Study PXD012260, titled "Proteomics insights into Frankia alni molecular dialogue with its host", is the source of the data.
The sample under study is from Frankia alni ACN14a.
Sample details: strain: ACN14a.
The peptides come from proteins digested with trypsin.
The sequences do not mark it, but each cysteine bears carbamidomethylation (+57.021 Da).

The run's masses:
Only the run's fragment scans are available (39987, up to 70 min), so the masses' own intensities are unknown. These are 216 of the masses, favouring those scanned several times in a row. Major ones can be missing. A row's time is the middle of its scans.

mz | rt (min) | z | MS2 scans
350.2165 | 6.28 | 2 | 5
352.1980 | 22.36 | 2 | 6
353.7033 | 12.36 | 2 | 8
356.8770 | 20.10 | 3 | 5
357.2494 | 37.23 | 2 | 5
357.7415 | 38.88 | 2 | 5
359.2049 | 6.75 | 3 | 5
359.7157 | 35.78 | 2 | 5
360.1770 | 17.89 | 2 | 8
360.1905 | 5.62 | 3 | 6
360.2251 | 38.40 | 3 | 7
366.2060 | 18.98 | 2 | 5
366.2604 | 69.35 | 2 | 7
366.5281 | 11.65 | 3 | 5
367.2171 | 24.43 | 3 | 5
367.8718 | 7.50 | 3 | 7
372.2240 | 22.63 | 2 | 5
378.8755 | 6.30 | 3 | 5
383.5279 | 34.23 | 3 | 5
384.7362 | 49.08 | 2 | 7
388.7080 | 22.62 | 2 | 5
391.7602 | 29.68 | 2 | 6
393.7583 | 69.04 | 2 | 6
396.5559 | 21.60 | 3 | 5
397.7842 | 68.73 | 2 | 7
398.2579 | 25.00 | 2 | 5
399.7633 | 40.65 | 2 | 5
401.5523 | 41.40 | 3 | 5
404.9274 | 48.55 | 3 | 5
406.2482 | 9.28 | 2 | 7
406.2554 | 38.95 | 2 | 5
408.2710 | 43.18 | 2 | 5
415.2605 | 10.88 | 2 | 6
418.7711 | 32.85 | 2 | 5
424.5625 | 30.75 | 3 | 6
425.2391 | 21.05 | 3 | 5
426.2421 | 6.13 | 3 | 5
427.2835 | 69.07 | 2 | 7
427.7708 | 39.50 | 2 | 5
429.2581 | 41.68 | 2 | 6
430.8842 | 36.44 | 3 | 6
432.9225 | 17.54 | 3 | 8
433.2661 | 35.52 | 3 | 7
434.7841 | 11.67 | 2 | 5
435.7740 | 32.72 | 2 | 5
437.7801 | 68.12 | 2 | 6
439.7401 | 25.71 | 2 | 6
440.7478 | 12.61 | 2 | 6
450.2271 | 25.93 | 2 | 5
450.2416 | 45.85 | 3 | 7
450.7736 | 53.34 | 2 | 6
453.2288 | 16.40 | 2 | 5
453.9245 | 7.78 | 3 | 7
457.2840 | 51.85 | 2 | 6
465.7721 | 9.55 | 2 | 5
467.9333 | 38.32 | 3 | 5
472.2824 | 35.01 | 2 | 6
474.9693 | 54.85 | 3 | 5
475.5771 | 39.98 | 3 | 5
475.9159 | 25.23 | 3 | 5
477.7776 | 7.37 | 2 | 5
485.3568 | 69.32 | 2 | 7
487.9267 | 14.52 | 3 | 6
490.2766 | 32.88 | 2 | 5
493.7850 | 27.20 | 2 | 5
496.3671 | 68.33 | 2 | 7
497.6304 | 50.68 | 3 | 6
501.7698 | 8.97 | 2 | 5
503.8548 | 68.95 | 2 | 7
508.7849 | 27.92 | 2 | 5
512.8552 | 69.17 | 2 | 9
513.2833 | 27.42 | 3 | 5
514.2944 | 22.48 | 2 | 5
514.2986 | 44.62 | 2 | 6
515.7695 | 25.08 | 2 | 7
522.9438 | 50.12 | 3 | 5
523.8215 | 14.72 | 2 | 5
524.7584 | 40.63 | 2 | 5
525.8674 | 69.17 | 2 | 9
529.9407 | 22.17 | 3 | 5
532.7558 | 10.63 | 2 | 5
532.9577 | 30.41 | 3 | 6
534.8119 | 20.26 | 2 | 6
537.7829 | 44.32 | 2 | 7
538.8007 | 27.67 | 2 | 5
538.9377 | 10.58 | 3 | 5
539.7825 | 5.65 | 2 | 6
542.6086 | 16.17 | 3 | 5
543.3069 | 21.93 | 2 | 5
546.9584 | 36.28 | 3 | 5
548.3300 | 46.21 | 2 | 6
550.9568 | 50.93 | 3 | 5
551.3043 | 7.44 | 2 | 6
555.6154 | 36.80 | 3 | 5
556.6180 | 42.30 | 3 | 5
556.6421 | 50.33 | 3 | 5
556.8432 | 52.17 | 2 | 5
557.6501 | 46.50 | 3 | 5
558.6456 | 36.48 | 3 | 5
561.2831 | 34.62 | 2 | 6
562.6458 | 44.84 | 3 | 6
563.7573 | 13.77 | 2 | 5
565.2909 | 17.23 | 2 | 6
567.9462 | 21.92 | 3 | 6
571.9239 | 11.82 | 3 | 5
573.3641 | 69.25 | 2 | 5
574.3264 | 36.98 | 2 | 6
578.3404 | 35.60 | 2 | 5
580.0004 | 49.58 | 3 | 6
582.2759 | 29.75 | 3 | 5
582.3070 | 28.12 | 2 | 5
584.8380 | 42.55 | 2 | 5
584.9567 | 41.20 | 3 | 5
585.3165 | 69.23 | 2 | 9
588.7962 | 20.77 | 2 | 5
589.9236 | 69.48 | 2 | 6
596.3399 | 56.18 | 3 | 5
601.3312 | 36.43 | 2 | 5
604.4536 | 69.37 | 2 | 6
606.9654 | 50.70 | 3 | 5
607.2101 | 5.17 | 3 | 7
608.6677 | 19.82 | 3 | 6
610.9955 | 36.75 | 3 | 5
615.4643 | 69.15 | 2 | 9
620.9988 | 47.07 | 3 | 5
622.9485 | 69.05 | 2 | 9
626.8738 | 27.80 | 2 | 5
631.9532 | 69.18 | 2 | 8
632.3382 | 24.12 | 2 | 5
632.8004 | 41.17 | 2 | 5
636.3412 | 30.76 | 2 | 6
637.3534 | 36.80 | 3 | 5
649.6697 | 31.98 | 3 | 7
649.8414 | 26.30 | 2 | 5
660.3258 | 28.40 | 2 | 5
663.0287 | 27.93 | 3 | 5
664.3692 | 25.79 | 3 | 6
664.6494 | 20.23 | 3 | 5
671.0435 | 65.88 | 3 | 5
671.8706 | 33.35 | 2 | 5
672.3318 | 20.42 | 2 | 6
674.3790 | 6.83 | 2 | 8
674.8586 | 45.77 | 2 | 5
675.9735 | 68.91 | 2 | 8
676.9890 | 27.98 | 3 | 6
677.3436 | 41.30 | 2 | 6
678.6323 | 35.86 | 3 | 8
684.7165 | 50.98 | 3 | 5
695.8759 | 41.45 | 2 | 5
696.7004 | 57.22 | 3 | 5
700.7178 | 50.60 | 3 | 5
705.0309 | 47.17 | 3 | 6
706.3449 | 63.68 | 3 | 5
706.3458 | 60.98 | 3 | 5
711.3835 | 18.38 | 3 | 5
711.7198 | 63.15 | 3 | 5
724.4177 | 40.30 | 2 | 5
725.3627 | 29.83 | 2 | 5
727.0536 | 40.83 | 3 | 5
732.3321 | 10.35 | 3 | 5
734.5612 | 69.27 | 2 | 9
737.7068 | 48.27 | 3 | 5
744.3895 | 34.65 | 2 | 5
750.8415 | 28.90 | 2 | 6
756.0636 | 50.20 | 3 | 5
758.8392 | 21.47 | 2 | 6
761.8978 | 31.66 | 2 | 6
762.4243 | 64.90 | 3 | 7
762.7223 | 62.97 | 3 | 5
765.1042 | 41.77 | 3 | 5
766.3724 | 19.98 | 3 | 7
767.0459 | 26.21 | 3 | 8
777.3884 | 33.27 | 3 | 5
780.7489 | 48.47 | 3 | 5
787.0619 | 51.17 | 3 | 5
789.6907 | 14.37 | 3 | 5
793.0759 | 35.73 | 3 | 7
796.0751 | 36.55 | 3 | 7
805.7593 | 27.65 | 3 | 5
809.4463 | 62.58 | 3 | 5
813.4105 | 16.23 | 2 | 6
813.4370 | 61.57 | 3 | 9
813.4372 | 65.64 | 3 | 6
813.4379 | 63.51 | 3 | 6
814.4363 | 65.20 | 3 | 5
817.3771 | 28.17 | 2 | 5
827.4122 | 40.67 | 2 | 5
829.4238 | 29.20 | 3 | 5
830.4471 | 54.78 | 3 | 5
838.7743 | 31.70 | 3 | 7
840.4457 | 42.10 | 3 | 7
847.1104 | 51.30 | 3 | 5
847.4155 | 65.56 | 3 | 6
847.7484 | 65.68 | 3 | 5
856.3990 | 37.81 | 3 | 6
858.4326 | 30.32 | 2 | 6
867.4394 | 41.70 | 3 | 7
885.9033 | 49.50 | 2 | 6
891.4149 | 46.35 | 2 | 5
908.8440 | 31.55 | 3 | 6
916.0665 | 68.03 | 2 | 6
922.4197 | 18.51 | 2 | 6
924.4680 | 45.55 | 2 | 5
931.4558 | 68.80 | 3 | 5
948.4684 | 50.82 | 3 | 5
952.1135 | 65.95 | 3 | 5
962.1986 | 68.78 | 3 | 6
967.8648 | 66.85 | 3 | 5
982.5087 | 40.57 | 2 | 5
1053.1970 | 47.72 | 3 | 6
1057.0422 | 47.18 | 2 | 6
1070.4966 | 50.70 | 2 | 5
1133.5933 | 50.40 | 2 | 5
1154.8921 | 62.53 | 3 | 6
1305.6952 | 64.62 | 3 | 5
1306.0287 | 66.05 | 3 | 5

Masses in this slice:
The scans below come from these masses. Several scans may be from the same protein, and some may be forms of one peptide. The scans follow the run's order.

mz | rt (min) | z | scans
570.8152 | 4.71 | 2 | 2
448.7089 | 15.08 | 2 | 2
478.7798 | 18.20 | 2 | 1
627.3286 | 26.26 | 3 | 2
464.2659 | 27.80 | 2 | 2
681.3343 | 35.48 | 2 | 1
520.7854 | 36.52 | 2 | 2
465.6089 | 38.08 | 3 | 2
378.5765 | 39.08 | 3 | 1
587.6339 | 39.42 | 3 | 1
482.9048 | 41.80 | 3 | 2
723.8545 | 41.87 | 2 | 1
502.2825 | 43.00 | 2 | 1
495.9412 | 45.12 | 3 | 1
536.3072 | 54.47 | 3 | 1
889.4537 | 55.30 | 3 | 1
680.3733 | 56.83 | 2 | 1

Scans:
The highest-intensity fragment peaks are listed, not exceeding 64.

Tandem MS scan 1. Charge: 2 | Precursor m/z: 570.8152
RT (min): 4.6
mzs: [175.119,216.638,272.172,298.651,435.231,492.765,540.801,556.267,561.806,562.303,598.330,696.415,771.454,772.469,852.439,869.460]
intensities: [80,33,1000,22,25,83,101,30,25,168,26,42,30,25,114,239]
Ion assignments: 175.12 is y1 +R; 272.17 is y2 +P; 598.33 is b5; 869.46 is b7 +RD; 435.23 is b7^2; 852.44 is b7-NH3; 561.81 is p-H2O^2; 562.30 is p-NH3^2
Candidate sequences: {"VRNVERDPR": "90%"}
Source protein: Oxidoreductase (FRAAL5356, Q0REW5)

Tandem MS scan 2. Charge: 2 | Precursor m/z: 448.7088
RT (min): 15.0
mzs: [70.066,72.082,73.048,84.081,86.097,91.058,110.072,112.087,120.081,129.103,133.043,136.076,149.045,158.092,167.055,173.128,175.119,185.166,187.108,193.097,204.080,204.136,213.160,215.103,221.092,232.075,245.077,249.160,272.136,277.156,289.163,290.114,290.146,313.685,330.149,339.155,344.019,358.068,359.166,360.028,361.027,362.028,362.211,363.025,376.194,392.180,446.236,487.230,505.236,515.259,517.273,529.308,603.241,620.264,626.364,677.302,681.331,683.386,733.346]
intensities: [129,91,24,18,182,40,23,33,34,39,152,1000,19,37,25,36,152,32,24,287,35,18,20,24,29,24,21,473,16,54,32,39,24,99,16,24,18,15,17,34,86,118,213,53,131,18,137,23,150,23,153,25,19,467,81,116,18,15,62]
Ion assignments: 175.12 is y1 +R; 289.16 is y3 +GG; 376.19 is y4 +S; 505.24 is y5 +E; 620.26 is y6 +D; 733.35 is y7 +L; 277.16 is b2 +YL; 392.18 is b3 +D; 158.09 is y1-NH3; 272.14 is y3-NH3; 359.17 is y4-NH3; 487.23 is y5-H2O; 603.24 is y6-NH3; 249.16 is a2; 245.08 is DE internal; 86.10 is Imm-L/I; 112.09 is Imm-R-NH3; 136.08 is Imm-Y
Candidate sequences: {"YLDESGGR": "99%"}
Source protein: Inosine-5'-monophosphate dehydrogenase (FRAAL1140, Q0RRL4)

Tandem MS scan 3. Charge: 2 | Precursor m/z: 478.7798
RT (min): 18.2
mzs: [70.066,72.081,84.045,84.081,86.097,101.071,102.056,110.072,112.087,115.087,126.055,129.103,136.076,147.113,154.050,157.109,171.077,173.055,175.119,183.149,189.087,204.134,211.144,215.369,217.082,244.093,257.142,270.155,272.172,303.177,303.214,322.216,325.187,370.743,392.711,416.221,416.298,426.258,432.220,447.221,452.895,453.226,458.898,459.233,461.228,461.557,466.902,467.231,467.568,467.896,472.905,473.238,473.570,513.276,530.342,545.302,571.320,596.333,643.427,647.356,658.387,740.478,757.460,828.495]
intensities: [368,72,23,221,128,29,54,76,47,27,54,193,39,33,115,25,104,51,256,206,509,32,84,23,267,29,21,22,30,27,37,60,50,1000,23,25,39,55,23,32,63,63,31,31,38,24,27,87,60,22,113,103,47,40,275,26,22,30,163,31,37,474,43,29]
Ion assignments: 175.12 is y1 +R; 303.21 is y2 +K; 416.30 is y3 +L; 530.34 is y4 +N; 643.43 is y5 +L; 322.22 is y5^2; 740.48 is y6 +P; 370.74 is y6^2; 217.08 is b2 +SE; 157.11 is y1-H2O; 426.26 is y7-H2O^2; 189.09 is a2; 183.15 is PL-CO internal; 211.14 is PL internal; 325.19 is PLN internal; 70.07 is Imm-P; 84.05 is Imm-E-H2O; 84.08 is Imm-K-NH3; 86.10 is Imm-L/I; 102.06 is Imm-E; 112.09 is Imm-R-NH3
Candidate sequences: {"SEPLNLKR": "99%"}
Source protein: Inosine-5'-monophosphate dehydrogenase (FRAAL1140, Q0RRL4)

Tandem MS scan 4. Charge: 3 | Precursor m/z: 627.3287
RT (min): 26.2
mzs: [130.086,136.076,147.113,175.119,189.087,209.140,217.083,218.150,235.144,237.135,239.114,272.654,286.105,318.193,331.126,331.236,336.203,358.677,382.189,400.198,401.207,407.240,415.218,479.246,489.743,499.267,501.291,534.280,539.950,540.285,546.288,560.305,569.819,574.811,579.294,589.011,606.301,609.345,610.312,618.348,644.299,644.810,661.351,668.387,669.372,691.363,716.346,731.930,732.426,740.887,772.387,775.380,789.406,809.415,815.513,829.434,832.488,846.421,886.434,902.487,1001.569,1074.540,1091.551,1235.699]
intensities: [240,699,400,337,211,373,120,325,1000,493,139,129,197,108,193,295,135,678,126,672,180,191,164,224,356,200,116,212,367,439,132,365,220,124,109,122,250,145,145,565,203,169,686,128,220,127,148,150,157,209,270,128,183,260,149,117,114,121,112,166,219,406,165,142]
Ion assignments: 147.11 is y1 +K; 218.15 is y2 +A; 331.24 is y3 +L; 560.31 is y6 +GGD; 661.35 is y7 +T; 789.41 is y8 +Q; 902.49 is y9 +L; 1074.54 is y11 +GD; 606.30 is y12^2 +H; 691.36 is y14^2 +VA; 740.89 is y15^2 +V; 809.42 is y16^2 +H; 539.95 is y16^3; 400.20 is b3 +YVH; 499.27 is b4 +V; 669.37 is b6 +VA; 489.74 is b9^2 +HGD; 1091.55 is b10 +L; 546.29 is b10^2; 610.31 is b11^2 +Q; 775.38 is b15^2; 130.09 is y1-NH3; 772.39 is y8-NH3; 382.19 is b3-H2O; 235.14 is a2; 209.14 is VH-CO internal; 237.14 is VH internal; 331.13 is TGGD internal; 336.20 is VHV internal; 407.24 is HVVA internal; 136.08 is Imm-Y; 540.29 is y16^3 iso1
Candidate sequences: {"YVHVVAHGDLQTGGDLAK": "99%"}
Source protein: Inosine-5'-monophosphate dehydrogenase (FRAAL1140, Q0RRL4)

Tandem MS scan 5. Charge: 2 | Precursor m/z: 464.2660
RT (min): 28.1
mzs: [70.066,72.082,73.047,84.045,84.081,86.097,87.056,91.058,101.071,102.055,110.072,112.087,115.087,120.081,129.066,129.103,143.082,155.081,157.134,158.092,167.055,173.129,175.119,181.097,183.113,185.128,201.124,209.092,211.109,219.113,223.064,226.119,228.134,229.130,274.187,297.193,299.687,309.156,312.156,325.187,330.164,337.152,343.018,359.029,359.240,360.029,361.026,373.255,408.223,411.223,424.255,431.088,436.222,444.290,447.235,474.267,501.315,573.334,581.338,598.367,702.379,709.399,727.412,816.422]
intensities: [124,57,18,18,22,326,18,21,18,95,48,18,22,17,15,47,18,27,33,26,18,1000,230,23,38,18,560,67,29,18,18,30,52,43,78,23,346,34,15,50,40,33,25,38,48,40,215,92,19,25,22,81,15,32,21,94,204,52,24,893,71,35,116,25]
Ion assignments: none made
Candidate sequences: unassigned
A peptide near this m/z would explain some peaks: LNEVDAIR, 2+, precursor 465.26. Ions: 175.12 is y1; 228.13 is b2; 359.24 is y3; 474.27 is y4; 573.33 is y5; 702.38 is y6; 816.42 is y7

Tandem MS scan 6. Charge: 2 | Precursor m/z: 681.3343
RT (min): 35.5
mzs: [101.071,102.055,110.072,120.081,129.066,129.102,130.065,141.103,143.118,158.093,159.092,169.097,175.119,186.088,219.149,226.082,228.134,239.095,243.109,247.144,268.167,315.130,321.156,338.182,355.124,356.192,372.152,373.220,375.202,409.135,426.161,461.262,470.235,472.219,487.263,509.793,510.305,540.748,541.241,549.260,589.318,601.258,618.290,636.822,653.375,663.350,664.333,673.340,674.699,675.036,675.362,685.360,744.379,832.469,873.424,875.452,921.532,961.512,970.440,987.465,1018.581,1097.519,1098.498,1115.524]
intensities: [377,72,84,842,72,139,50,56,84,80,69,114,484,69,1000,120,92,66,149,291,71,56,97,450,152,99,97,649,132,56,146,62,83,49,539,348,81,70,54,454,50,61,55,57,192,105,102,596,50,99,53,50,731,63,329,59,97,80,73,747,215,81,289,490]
Ion assignments: 175.12 is y1 +R; 373.22 is y3 +PT; 487.26 is y4 +N; 673.34 is y5 +W; 744.38 is y6 +A; 873.42 is y7 +E; 987.47 is y8 +N; 1115.52 is y9 +Q; 247.14 is b2 +FV; 375.20 is b3 +Q; 618.29 is b5 +NE; 158.09 is y1-NH3; 356.19 is y3-NH3; 470.24 is y4-NH3; 970.44 is y8-NH3; 1097.52 is y9-H2O; 1098.50 is y9-NH3; 549.26 is y9-H2O^2; 472.22 is b4-NH3; 601.26 is b5-NH3; 219.15 is a2; 228.13 is VQ internal; 243.11 is QN internal; 315.13 is NEA internal; 372.15 is QNE internal; 101.07 is Imm-Q; 102.06 is Imm-E; 120.08 is Imm-F; 159.09 is Imm-W
Candidate sequences: {"FVQNEAWNPTR": "99%"}
Source protein: O-Glycosyl hydrolases (FRAAL6295, Q0RCA9)

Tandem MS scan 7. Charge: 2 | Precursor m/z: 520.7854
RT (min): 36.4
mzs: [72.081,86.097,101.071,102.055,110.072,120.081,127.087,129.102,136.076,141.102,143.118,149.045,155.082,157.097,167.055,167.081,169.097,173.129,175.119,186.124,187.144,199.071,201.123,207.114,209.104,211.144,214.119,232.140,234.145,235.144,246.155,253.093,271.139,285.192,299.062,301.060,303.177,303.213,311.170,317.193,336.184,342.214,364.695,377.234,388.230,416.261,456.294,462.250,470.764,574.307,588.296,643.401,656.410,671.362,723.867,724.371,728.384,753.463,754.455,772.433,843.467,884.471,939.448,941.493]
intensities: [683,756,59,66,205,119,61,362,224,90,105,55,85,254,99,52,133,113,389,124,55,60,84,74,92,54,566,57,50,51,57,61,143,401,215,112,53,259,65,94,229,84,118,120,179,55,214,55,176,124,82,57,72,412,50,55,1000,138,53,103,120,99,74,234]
Ion assignments: 175.12 is y1 +R; 246.16 is y2 +A; 317.19 is y3 +A; 388.23 is y4 +A; 574.31 is y5 +W; 671.36 is y6 +P; 336.18 is y6^2; 728.38 is y7 +G; 364.70 is y7^2; 884.47 is y9 +GV; 941.49 is y10 +G; 157.10 is b2 +VG; 214.12 is b3 +G; 724.37 is b8; 129.10 is a2; 186.12 is a3; 127.09 is GP-CO internal; 155.08 is GP internal; 271.14 is GGVG internal; 311.17 is GVGP internal; 72.08 is Imm-V
Candidate sequences: {"VGGVGPWAAAR": "99%"}
Source protein: Oxidoreductase (FRAAL5356, Q0REW5)

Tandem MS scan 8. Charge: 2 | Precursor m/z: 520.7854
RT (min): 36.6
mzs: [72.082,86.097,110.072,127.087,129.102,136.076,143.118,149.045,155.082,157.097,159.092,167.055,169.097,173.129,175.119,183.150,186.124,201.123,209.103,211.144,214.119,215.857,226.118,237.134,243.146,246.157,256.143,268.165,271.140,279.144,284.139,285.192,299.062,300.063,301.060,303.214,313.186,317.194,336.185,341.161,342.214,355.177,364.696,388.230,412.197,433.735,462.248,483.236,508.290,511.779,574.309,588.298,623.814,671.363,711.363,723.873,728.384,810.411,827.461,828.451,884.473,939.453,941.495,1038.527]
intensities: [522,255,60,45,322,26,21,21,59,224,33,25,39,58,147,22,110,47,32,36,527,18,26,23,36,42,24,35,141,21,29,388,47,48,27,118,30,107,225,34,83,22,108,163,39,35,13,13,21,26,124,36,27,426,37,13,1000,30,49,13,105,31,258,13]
The same precursor as scan 7 and at about the same time. Shared peaks include scan 7's y4, y5, y6, y6^2, y7, y7^2, y9 and y10.
Ion assignments: 175.12 is y1 +R; 246.16 is y2 +A; 317.19 is y3 +A; 388.23 is y4 +A; 574.31 is y5 +W; 671.36 is y6 +P; 336.19 is y6^2; 728.38 is y7 +G; 364.70 is y7^2; 827.46 is y8 +V; 884.47 is y9 +G; 941.50 is y10 +G; 157.10 is b2 +VG; 214.12 is b3 +G; 313.19 is b4 +V; 279.14 is y5-NH3^2; 711.36 is y7-NH3; 129.10 is a2; 186.12 is a3; 285.19 is a4; 511.78 is p-H2O^2; 127.09 is GP-CO internal; 155.08 is GP internal; 256.14 is PW-CO internal; 271.14 is GGVG internal; 284.14 is PW internal; 341.16 is GPW internal; 355.18 is PWA internal; 412.20 is GPWA internal; 72.08 is Imm-V; 159.09 is Imm-W
Candidate sequences: {"VGGVGPWAAAR": "99%"}
Source protein: Oxidoreductase (FRAAL5356, Q0REW5)

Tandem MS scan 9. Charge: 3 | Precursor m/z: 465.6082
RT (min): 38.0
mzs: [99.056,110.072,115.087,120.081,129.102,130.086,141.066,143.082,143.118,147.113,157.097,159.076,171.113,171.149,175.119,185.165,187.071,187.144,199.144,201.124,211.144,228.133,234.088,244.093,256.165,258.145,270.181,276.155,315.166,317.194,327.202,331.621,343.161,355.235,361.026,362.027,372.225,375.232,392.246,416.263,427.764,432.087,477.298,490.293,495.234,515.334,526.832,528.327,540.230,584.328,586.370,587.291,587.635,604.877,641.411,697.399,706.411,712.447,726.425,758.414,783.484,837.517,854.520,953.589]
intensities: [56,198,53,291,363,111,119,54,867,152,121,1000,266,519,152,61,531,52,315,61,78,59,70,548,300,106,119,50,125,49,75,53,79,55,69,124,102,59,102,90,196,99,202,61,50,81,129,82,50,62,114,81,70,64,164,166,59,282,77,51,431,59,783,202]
Ion assignments: 147.11 is y1 +K; 372.23 is y3 +PQ; 528.33 is y4 +R; 641.41 is y5 +L; 712.45 is y6 +A; 783.48 is y7 +A; 392.25 is y7^2; 854.52 is y8 +A; 427.76 is y8^2; 953.59 is y9 +V; 477.30 is y9^2; 526.83 is y10^2 +V; 604.88 is y12^2 +GV; 187.07 is b2 +DA; 244.09 is b3 +G; 343.16 is b4 +V; 129.10 is y1-H2O; 130.09 is y1-NH3; 258.15 is y2-NH3; 159.08 is a2; 315.17 is a4; 115.09 is AA-CO internal; 143.08 is AA internal; 143.12 is VA-CO internal; 157.10 is GV internal; 171.11 is VA internal; 171.15 is VV-CO internal; 199.14 is VV internal; 228.13 is AGV internal; 256.17 is GVV internal; 270.18 is VVA internal; 327.20 is AGVV internal; 355.24 is GVVV internal
Candidate sequences: {"DAGVVVAAALRPQK": "99%"}
Source protein: Inosine-5'-monophosphate dehydrogenase (FRAAL1140, Q0RRL4)

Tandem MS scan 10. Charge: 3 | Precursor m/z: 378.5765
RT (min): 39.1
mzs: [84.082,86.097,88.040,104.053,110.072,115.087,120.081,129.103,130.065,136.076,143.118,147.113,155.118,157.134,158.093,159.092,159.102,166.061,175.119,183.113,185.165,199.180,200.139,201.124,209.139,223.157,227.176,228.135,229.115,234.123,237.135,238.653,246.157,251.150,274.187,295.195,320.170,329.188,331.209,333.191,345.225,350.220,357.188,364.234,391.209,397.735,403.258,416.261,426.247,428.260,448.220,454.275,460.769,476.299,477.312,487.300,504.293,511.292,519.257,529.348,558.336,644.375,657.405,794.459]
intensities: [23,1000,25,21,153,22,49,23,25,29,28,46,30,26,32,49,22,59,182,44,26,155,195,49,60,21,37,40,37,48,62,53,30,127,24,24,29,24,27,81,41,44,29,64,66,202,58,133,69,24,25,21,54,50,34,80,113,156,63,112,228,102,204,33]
Ion assignments: 175.12 is y1 +R; 246.16 is y2 +A; 416.26 is y4 +GL; 487.30 is y5 +A; 558.34 is y6 +A; 657.41 is y7 +V; 794.46 is y8 +H; 397.74 is y8^2; 454.28 is y9^2 +I; 227.18 is b2 +LL; 477.31 is b4 +IH; 158.09 is y1-NH3; 199.18 is a2; 209.14 is HV-CO internal; 223.16 is IH-CO internal; 237.14 is HV internal; 251.15 is IH internal; 350.22 is IHV internal; 364.23 is LIH internal; 86.10 is Imm-L/I; 110.07 is Imm-H
Candidate sequences: {"LLIHVAAGLAR": "99%"}
Source protein: Urease subunit gamma (ureA, Q0RQR8)

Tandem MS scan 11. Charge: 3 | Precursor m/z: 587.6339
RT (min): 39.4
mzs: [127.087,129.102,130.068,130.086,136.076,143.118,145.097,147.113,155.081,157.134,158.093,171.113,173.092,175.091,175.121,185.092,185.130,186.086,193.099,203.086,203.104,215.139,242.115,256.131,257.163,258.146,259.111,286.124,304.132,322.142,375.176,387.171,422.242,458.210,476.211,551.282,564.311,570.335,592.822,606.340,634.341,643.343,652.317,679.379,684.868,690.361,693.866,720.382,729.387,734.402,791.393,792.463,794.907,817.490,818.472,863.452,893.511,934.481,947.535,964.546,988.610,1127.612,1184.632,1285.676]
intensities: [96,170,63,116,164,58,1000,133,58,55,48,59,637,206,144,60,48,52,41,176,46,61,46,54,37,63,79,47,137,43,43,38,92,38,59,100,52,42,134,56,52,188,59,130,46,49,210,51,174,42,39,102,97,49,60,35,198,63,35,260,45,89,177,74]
Ion assignments: 147.11 is y1 +K; 422.24 is y3 +FQ; 551.28 is y4 +E; 679.38 is y5 +K; 792.46 is y6 +L; 893.51 is y7 +T; 964.55 is y8 +A; 1127.61 is y9 +Y; 564.31 is y9^2; 1184.63 is y10 +G; 592.82 is y10^2; 1285.68 is y11 +T; 643.34 is y11^2; 693.87 is y12^2 +T; 729.39 is y13^2 +A; 794.91 is y14^2 +M; 173.09 is b2 +TA; 304.13 is b3 +M; 129.10 is y1-H2O; 130.09 is y1-NH3; 257.16 is y2-H2O; 258.15 is y2-NH3; 634.34 is y11-H2O^2; 684.87 is y12-H2O^2; 720.38 is y13-H2O^2; 155.08 is b2-H2O; 286.12 is b3-H2O; 458.21 is b5-H2O; 145.10 is a2; 175.09 is AM-CO internal; 185.09 is TT-H2O internal; 203.09 is AM internal; 203.10 is TT internal; 215.14 is TL internal; 322.14 is TGY internal; 136.08 is Imm-Y
Candidate sequences: {"TAMATTGYATLKEFQK": "99%"}
Source protein: Inosine-5'-monophosphate dehydrogenase (FRAAL1140, Q0RRL4)

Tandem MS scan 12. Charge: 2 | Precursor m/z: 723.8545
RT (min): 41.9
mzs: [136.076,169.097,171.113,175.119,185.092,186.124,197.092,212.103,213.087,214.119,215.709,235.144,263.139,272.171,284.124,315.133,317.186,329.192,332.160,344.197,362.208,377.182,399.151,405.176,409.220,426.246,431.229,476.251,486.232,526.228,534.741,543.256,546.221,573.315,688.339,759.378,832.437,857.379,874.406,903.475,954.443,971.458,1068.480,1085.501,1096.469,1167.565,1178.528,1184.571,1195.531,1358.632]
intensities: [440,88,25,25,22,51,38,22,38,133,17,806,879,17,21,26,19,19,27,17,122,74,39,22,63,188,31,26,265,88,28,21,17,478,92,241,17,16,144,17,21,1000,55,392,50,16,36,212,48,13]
Ion assignments: 175.12 is y1 +R; 272.17 is y2 +P; 329.19 is y3 +G; 426.25 is y4 +P; 573.32 is y5 +F; 971.46 is y9; 486.23 is y9^2; 1085.50 is y10 +N; 543.26 is y10^2; 1184.57 is y11 +V; 263.14 is b2 +VY; 362.21 is b3 +V; 476.25 is b4 +N; 409.22 is y4-NH3; 1068.48 is y10-NH3; 534.74 is y10-NH3^2; 344.20 is b3-H2O; 235.14 is a2; 185.09 is PD-CO internal; 186.12 is VN-CO internal; 212.10 is NP internal; 213.09 is PD internal; 214.12 is VN internal; 284.12 is PDA internal; 377.18 is YVN internal; 399.15 is PDAD internal; 546.22 is PDADF internal; 136.08 is Imm-Y
Candidate sequences: {"VYVNPDADFPGPR": "99%"}
Source protein: Oxidoreductase (FRAAL5356, Q0REW5)

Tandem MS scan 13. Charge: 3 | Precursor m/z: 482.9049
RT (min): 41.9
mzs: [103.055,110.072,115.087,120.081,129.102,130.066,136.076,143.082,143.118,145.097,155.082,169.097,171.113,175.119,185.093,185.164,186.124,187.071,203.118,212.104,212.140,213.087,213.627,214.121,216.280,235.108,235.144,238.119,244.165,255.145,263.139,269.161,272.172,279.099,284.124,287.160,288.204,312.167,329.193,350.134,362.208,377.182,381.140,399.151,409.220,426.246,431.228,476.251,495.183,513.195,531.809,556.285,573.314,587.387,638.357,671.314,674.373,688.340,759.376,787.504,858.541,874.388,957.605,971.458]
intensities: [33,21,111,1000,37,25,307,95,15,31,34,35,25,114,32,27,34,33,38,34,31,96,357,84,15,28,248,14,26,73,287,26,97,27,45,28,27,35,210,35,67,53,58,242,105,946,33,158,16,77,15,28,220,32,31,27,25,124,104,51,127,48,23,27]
The same neutral mass as scan 12, in a different charge state and at about the same time. The peaks in common include scan 12's b2, b3, b4, y1, y2, y3, y4 and y9.
Ion assignments: 175.12 is y1 +R; 272.17 is y2 +P; 329.19 is y3 +G; 426.25 is y4 +P; 213.63 is y4^2; 287.16 is y5^2 +F; 971.46 is y9; 263.14 is b2 +VY; 362.21 is b3 +V; 476.25 is b4 +N; 874.39 is b8; 255.15 is y2-NH3; 312.17 is y3-NH3; 409.22 is y4-NH3; 235.14 is a2; 155.08 is PG internal; 185.09 is PD-CO internal; 187.07 is DA internal; 212.10 is NP internal; 213.09 is PD internal; 284.12 is PDA internal; 377.18 is YVN internal; 399.15 is PDAD internal; 120.08 is Imm-F; 136.08 is Imm-Y
Candidate sequences: {"VYVNPDADFPGPR": "99%"}
Source protein: Oxidoreductase (FRAAL5356, Q0REW5)
Apparently also in the isolation window: AAADYVATVLQAKK, 3+, precursor 483.61. Ions: 143.08 is b2; 587.39 is y5; 787.50 is y7; 858.54 is y8; 957.61 is y9

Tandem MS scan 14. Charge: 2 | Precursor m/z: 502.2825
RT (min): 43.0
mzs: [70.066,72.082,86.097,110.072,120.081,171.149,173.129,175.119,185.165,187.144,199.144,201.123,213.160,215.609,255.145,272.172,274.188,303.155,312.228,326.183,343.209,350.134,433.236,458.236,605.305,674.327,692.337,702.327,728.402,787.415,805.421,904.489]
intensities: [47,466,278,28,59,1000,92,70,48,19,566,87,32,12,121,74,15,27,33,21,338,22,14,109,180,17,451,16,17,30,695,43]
Ion assignments: 175.12 is y1 +R; 272.17 is y2 +P; 343.21 is y3 +A; 458.24 is y4 +D; 605.31 is y5 +F; 303.16 is y5^2; 692.34 is y6 +S; 805.42 is y7 +L; 904.49 is y8 +V; 199.14 is b2 +VV; 312.23 is b3 +L; 255.15 is y2-NH3; 326.18 is y3-NH3; 674.33 is y6-H2O; 787.42 is y7-H2O; 171.15 is a2; 173.13 is LS-CO internal; 185.17 is VL-CO internal; 201.12 is LS internal; 213.16 is VL internal; 350.13 is SFD internal; 70.07 is Imm-P; 72.08 is Imm-V; 86.10 is Imm-L/I; 120.08 is Imm-F
Candidate sequences: {"VVLSFDAPR": "99%"}
Source protein: Oxidoreductase (FRAAL5356, Q0REW5)

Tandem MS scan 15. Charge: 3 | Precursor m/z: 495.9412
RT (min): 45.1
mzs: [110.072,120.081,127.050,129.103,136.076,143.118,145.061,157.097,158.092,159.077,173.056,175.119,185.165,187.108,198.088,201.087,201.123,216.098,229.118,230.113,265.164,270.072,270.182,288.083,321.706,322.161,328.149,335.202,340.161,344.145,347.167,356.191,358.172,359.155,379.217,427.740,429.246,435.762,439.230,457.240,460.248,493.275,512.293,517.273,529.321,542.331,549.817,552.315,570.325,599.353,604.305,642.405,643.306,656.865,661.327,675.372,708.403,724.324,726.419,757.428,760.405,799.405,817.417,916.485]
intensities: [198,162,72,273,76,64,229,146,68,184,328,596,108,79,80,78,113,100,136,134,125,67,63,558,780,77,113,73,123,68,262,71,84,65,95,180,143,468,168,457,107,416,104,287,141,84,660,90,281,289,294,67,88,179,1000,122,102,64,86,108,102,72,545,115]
Ion assignments: 175.12 is y1 +R; 347.17 is y3 +GD; 460.25 is y4 +L; 517.27 is y5 +G; 604.31 is y6 +S; 661.33 is y7 +G; 817.42 is y9 +GV; 916.49 is y10 +V; 159.08 is b2 +TG; 230.11 is b3 +A; 358.17 is b5 +AG; 457.24 is b6 +V; 570.33 is b7 +I; 726.42 is b9 +VG; 158.09 is y1-NH3; 322.16 is y7-H2O^2; 799.41 is y9-H2O; 340.16 is b5-H2O; 439.23 is b6-H2O; 552.32 is b7-H2O; 708.40 is b9-H2O; 429.25 is a6; 542.33 is a7; 127.05 is GS-H2O internal; 129.10 is GV-CO internal; 145.06 is GS internal; 157.10 is GV internal; 173.06 is GD internal; 270.18 is GVI internal
Candidate sequences: {"TGAAGVIVGVGSGLGDR": "99%"}
Source protein: Inosine-5'-monophosphate dehydrogenase (FRAAL1140, Q0RRL4)

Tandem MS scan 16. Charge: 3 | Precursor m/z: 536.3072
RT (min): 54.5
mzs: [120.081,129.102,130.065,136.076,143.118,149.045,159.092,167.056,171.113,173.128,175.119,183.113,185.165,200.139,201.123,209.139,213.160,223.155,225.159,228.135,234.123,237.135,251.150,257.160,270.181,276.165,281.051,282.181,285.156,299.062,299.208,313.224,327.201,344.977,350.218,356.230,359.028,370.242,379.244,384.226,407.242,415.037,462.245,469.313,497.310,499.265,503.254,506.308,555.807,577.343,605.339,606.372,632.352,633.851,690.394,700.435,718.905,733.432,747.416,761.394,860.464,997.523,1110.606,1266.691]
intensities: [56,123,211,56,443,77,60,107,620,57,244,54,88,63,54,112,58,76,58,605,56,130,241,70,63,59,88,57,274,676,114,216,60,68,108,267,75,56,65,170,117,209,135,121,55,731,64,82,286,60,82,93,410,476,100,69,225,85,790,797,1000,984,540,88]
Ion assignments: 175.12 is y1 +R; 276.17 is y2 +T; 462.25 is y3 +W; 632.35 is y5 +GL; 761.39 is y6 +E; 860.46 is y7 +V; 997.52 is y8 +H; 499.27 is y8^2; 1110.61 is y9 +L; 555.81 is y9^2; 605.34 is y10^2 +V; 1266.69 is y11 +G; 633.85 is y11^2; 690.39 is y12^2 +L; 718.91 is y13^2 +G; 747.42 is y14^2 +G; 171.11 is b2 +LG; 228.14 is b3 +G; 497.31 is b6 +LGV; 143.12 is a2; 200.14 is a3; 469.31 is a6; 185.17 is VL-CO internal; 209.14 is HV-CO internal; 213.16 is VL internal; 223.16 is LH-CO internal; 237.14 is HV internal; 251.15 is LH internal; 270.18 is LGV internal; 285.16 is GGLG internal; 327.20 is GLGV internal; 350.22 is VLH internal; 407.24 is GVLH internal; 159.09 is Imm-W
Candidate sequences: {"LGGLGVLHVEGLWTR": "99%"}
Source protein: Inosine-5'-monophosphate dehydrogenase (FRAAL1140, Q0RRL4)

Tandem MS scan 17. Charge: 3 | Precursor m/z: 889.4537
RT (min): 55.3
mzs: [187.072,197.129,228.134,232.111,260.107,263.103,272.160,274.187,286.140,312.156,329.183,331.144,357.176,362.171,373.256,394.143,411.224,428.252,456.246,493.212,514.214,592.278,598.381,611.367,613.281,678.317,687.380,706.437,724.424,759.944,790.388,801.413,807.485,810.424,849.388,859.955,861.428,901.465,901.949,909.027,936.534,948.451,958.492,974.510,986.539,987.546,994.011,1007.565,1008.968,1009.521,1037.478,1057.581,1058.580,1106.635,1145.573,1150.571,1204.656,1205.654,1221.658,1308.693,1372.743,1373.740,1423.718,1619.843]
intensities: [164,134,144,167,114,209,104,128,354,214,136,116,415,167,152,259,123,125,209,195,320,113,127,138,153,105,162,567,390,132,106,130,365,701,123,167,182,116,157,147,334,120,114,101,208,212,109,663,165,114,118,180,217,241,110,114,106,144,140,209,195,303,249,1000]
Ion assignments: 274.19 is y2 +VR; 373.26 is y3 +V; 706.44 is y6 +PHV; 807.49 is y7 +T; 936.53 is y8 +E; 1007.57 is y9 +A; 1106.64 is y10 +V; 1221.66 is y11 +D; 1308.69 is y12 +S; 1423.72 is y13 +D; 1619.84 is y15 +PV; 810.42 is y15^2; 859.96 is y16^2 +V; 228.13 is b3 +AVG; 357.18 is b4 +E; 456.25 is b5 +V; 948.45 is b9; 801.41 is y15-H2O^2; 329.18 is a4; 428.25 is a5; 187.07 is GE internal; 197.13 is VP internal; 263.10 is DF internal; 286.14 is VGE internal; 312.16 is PVD internal; 362.17 is VDF internal; 394.14 is DFM internal; 411.22 is VPVD internal; 493.21 is VDFM internal; 514.21 is PVDSD internal; 613.28 is PVDSDV internal
Candidate sequences: {"AVGEVVDFMVPVDSDVAETPHVVVR": "99%"}
Source protein: O-Glycosyl hydrolases (FRAAL6295, Q0RCA9)

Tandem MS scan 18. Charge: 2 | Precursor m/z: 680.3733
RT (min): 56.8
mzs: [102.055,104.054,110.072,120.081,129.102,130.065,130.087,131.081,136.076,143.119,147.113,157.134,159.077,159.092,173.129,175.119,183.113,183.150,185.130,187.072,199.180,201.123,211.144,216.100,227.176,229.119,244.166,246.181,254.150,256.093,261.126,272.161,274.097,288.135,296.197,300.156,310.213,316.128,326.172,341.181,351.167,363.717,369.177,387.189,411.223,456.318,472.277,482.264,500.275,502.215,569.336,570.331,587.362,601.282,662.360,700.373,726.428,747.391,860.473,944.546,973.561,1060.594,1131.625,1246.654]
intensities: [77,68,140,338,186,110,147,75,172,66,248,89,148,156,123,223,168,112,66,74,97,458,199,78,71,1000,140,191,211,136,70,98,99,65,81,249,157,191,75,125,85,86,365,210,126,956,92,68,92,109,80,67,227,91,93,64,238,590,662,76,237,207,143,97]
Ion assignments: 147.11 is y1 +K; 246.18 is y2 +V; 456.32 is y4 +PL; 587.36 is y5 +M; 747.39 is y6 +C; 860.47 is y7 +L; 973.56 is y8 +L; 1060.59 is y9 +S; 1131.63 is y10 +A; 1246.65 is y11 +D; 229.12 is b2 +LD; 300.16 is b3 +A; 387.19 is b4 +S; 500.28 is b5 +L; 129.10 is y1-H2O; 130.09 is y1-NH3; 570.33 is y5-NH3; 369.18 is b4-H2O; 482.26 is b5-H2O; 201.12 is a2; 272.16 is a3; 472.28 is a5; 131.08 is AS-CO internal; 159.08 is AS internal; 183.15 is PL-CO internal; 187.07 is DA internal; 199.18 is LL-CO internal; 211.14 is PL internal; 227.18 is LL internal; 310.21 is PLV internal; 502.22 is LCMP internal; 104.05 is Imm-M
Candidate sequences: {"LDASLLCMPLVK": "99%"}
Source protein: O-Glycosyl hydrolases (FRAAL6295, Q0RCA9)

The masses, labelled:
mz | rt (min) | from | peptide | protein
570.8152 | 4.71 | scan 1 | VRNVERDPR | Oxidoreductase (Q0REW5)
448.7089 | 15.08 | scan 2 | YLDESGGR | Inosine-5'-monophosphate dehydrogenase (Q0RRL4)
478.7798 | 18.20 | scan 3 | SEPLNLKR | Inosine-5'-monophosphate dehydrogenase (Q0RRL4)
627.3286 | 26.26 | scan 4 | YVHVVAHGDLQTGGDLAK | Inosine-5'-monophosphate dehydrogenase (Q0RRL4)
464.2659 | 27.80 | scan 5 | no label | -
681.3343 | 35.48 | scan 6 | FVQNEAWNPTR | O-Glycosyl hydrolases (Q0RCA9)
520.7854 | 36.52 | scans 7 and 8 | VGGVGPWAAAR | Oxidoreductase (Q0REW5)
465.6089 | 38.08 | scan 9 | DAGVVVAAALRPQK | Inosine-5'-monophosphate dehydrogenase (Q0RRL4)
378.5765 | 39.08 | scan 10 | LLIHVAAGLAR | ureA
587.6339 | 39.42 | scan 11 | TAMATTGYATLKEFQK | Inosine-5'-monophosphate dehydrogenase (Q0RRL4)
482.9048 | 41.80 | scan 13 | VYVNPDADFPGPR | Oxidoreductase (Q0REW5)
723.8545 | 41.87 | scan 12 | VYVNPDADFPGPR | Oxidoreductase (Q0REW5)
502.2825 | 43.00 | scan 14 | VVLSFDAPR | Oxidoreductase (Q0REW5)
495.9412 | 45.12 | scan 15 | TGAAGVIVGVGSGLGDR | Inosine-5'-monophosphate dehydrogenase (Q0RRL4)
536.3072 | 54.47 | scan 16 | LGGLGVLHVEGLWTR | Inosine-5'-monophosphate dehydrogenase (Q0RRL4)
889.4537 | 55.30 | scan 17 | AVGEVVDFMVPVDSDVAETPHVVVR | O-Glycosyl hydrolases (Q0RCA9)
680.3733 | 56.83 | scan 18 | LDASLLCMPLVK | O-Glycosyl hydrolases (Q0RCA9)

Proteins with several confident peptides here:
- Scans 1, 7, 8, 12, 13 and 14: 4 peptides of Oxidoreductase (FRAAL5356, Q0REW5). These scans cover residues 54-71, 104-116 and 129-139 of its 139 residues.
- Scans 2, 3, 4, 9, 11, 15 and 16: 7 peptides of Inosine-5'-monophosphate dehydrogenase (FRAAL1140, Q0RRL4). These scans cover residues 70-84, 133-146, 178-185, 211-227, 252-277 and 352-367 of its 376 residues.
- Scans 6, 17 and 18: 3 peptides of O-Glycosyl hydrolases (FRAAL6295, Q0RCA9). These scans cover residues 85-109, 445-455 and 467-478 of its 594 residues.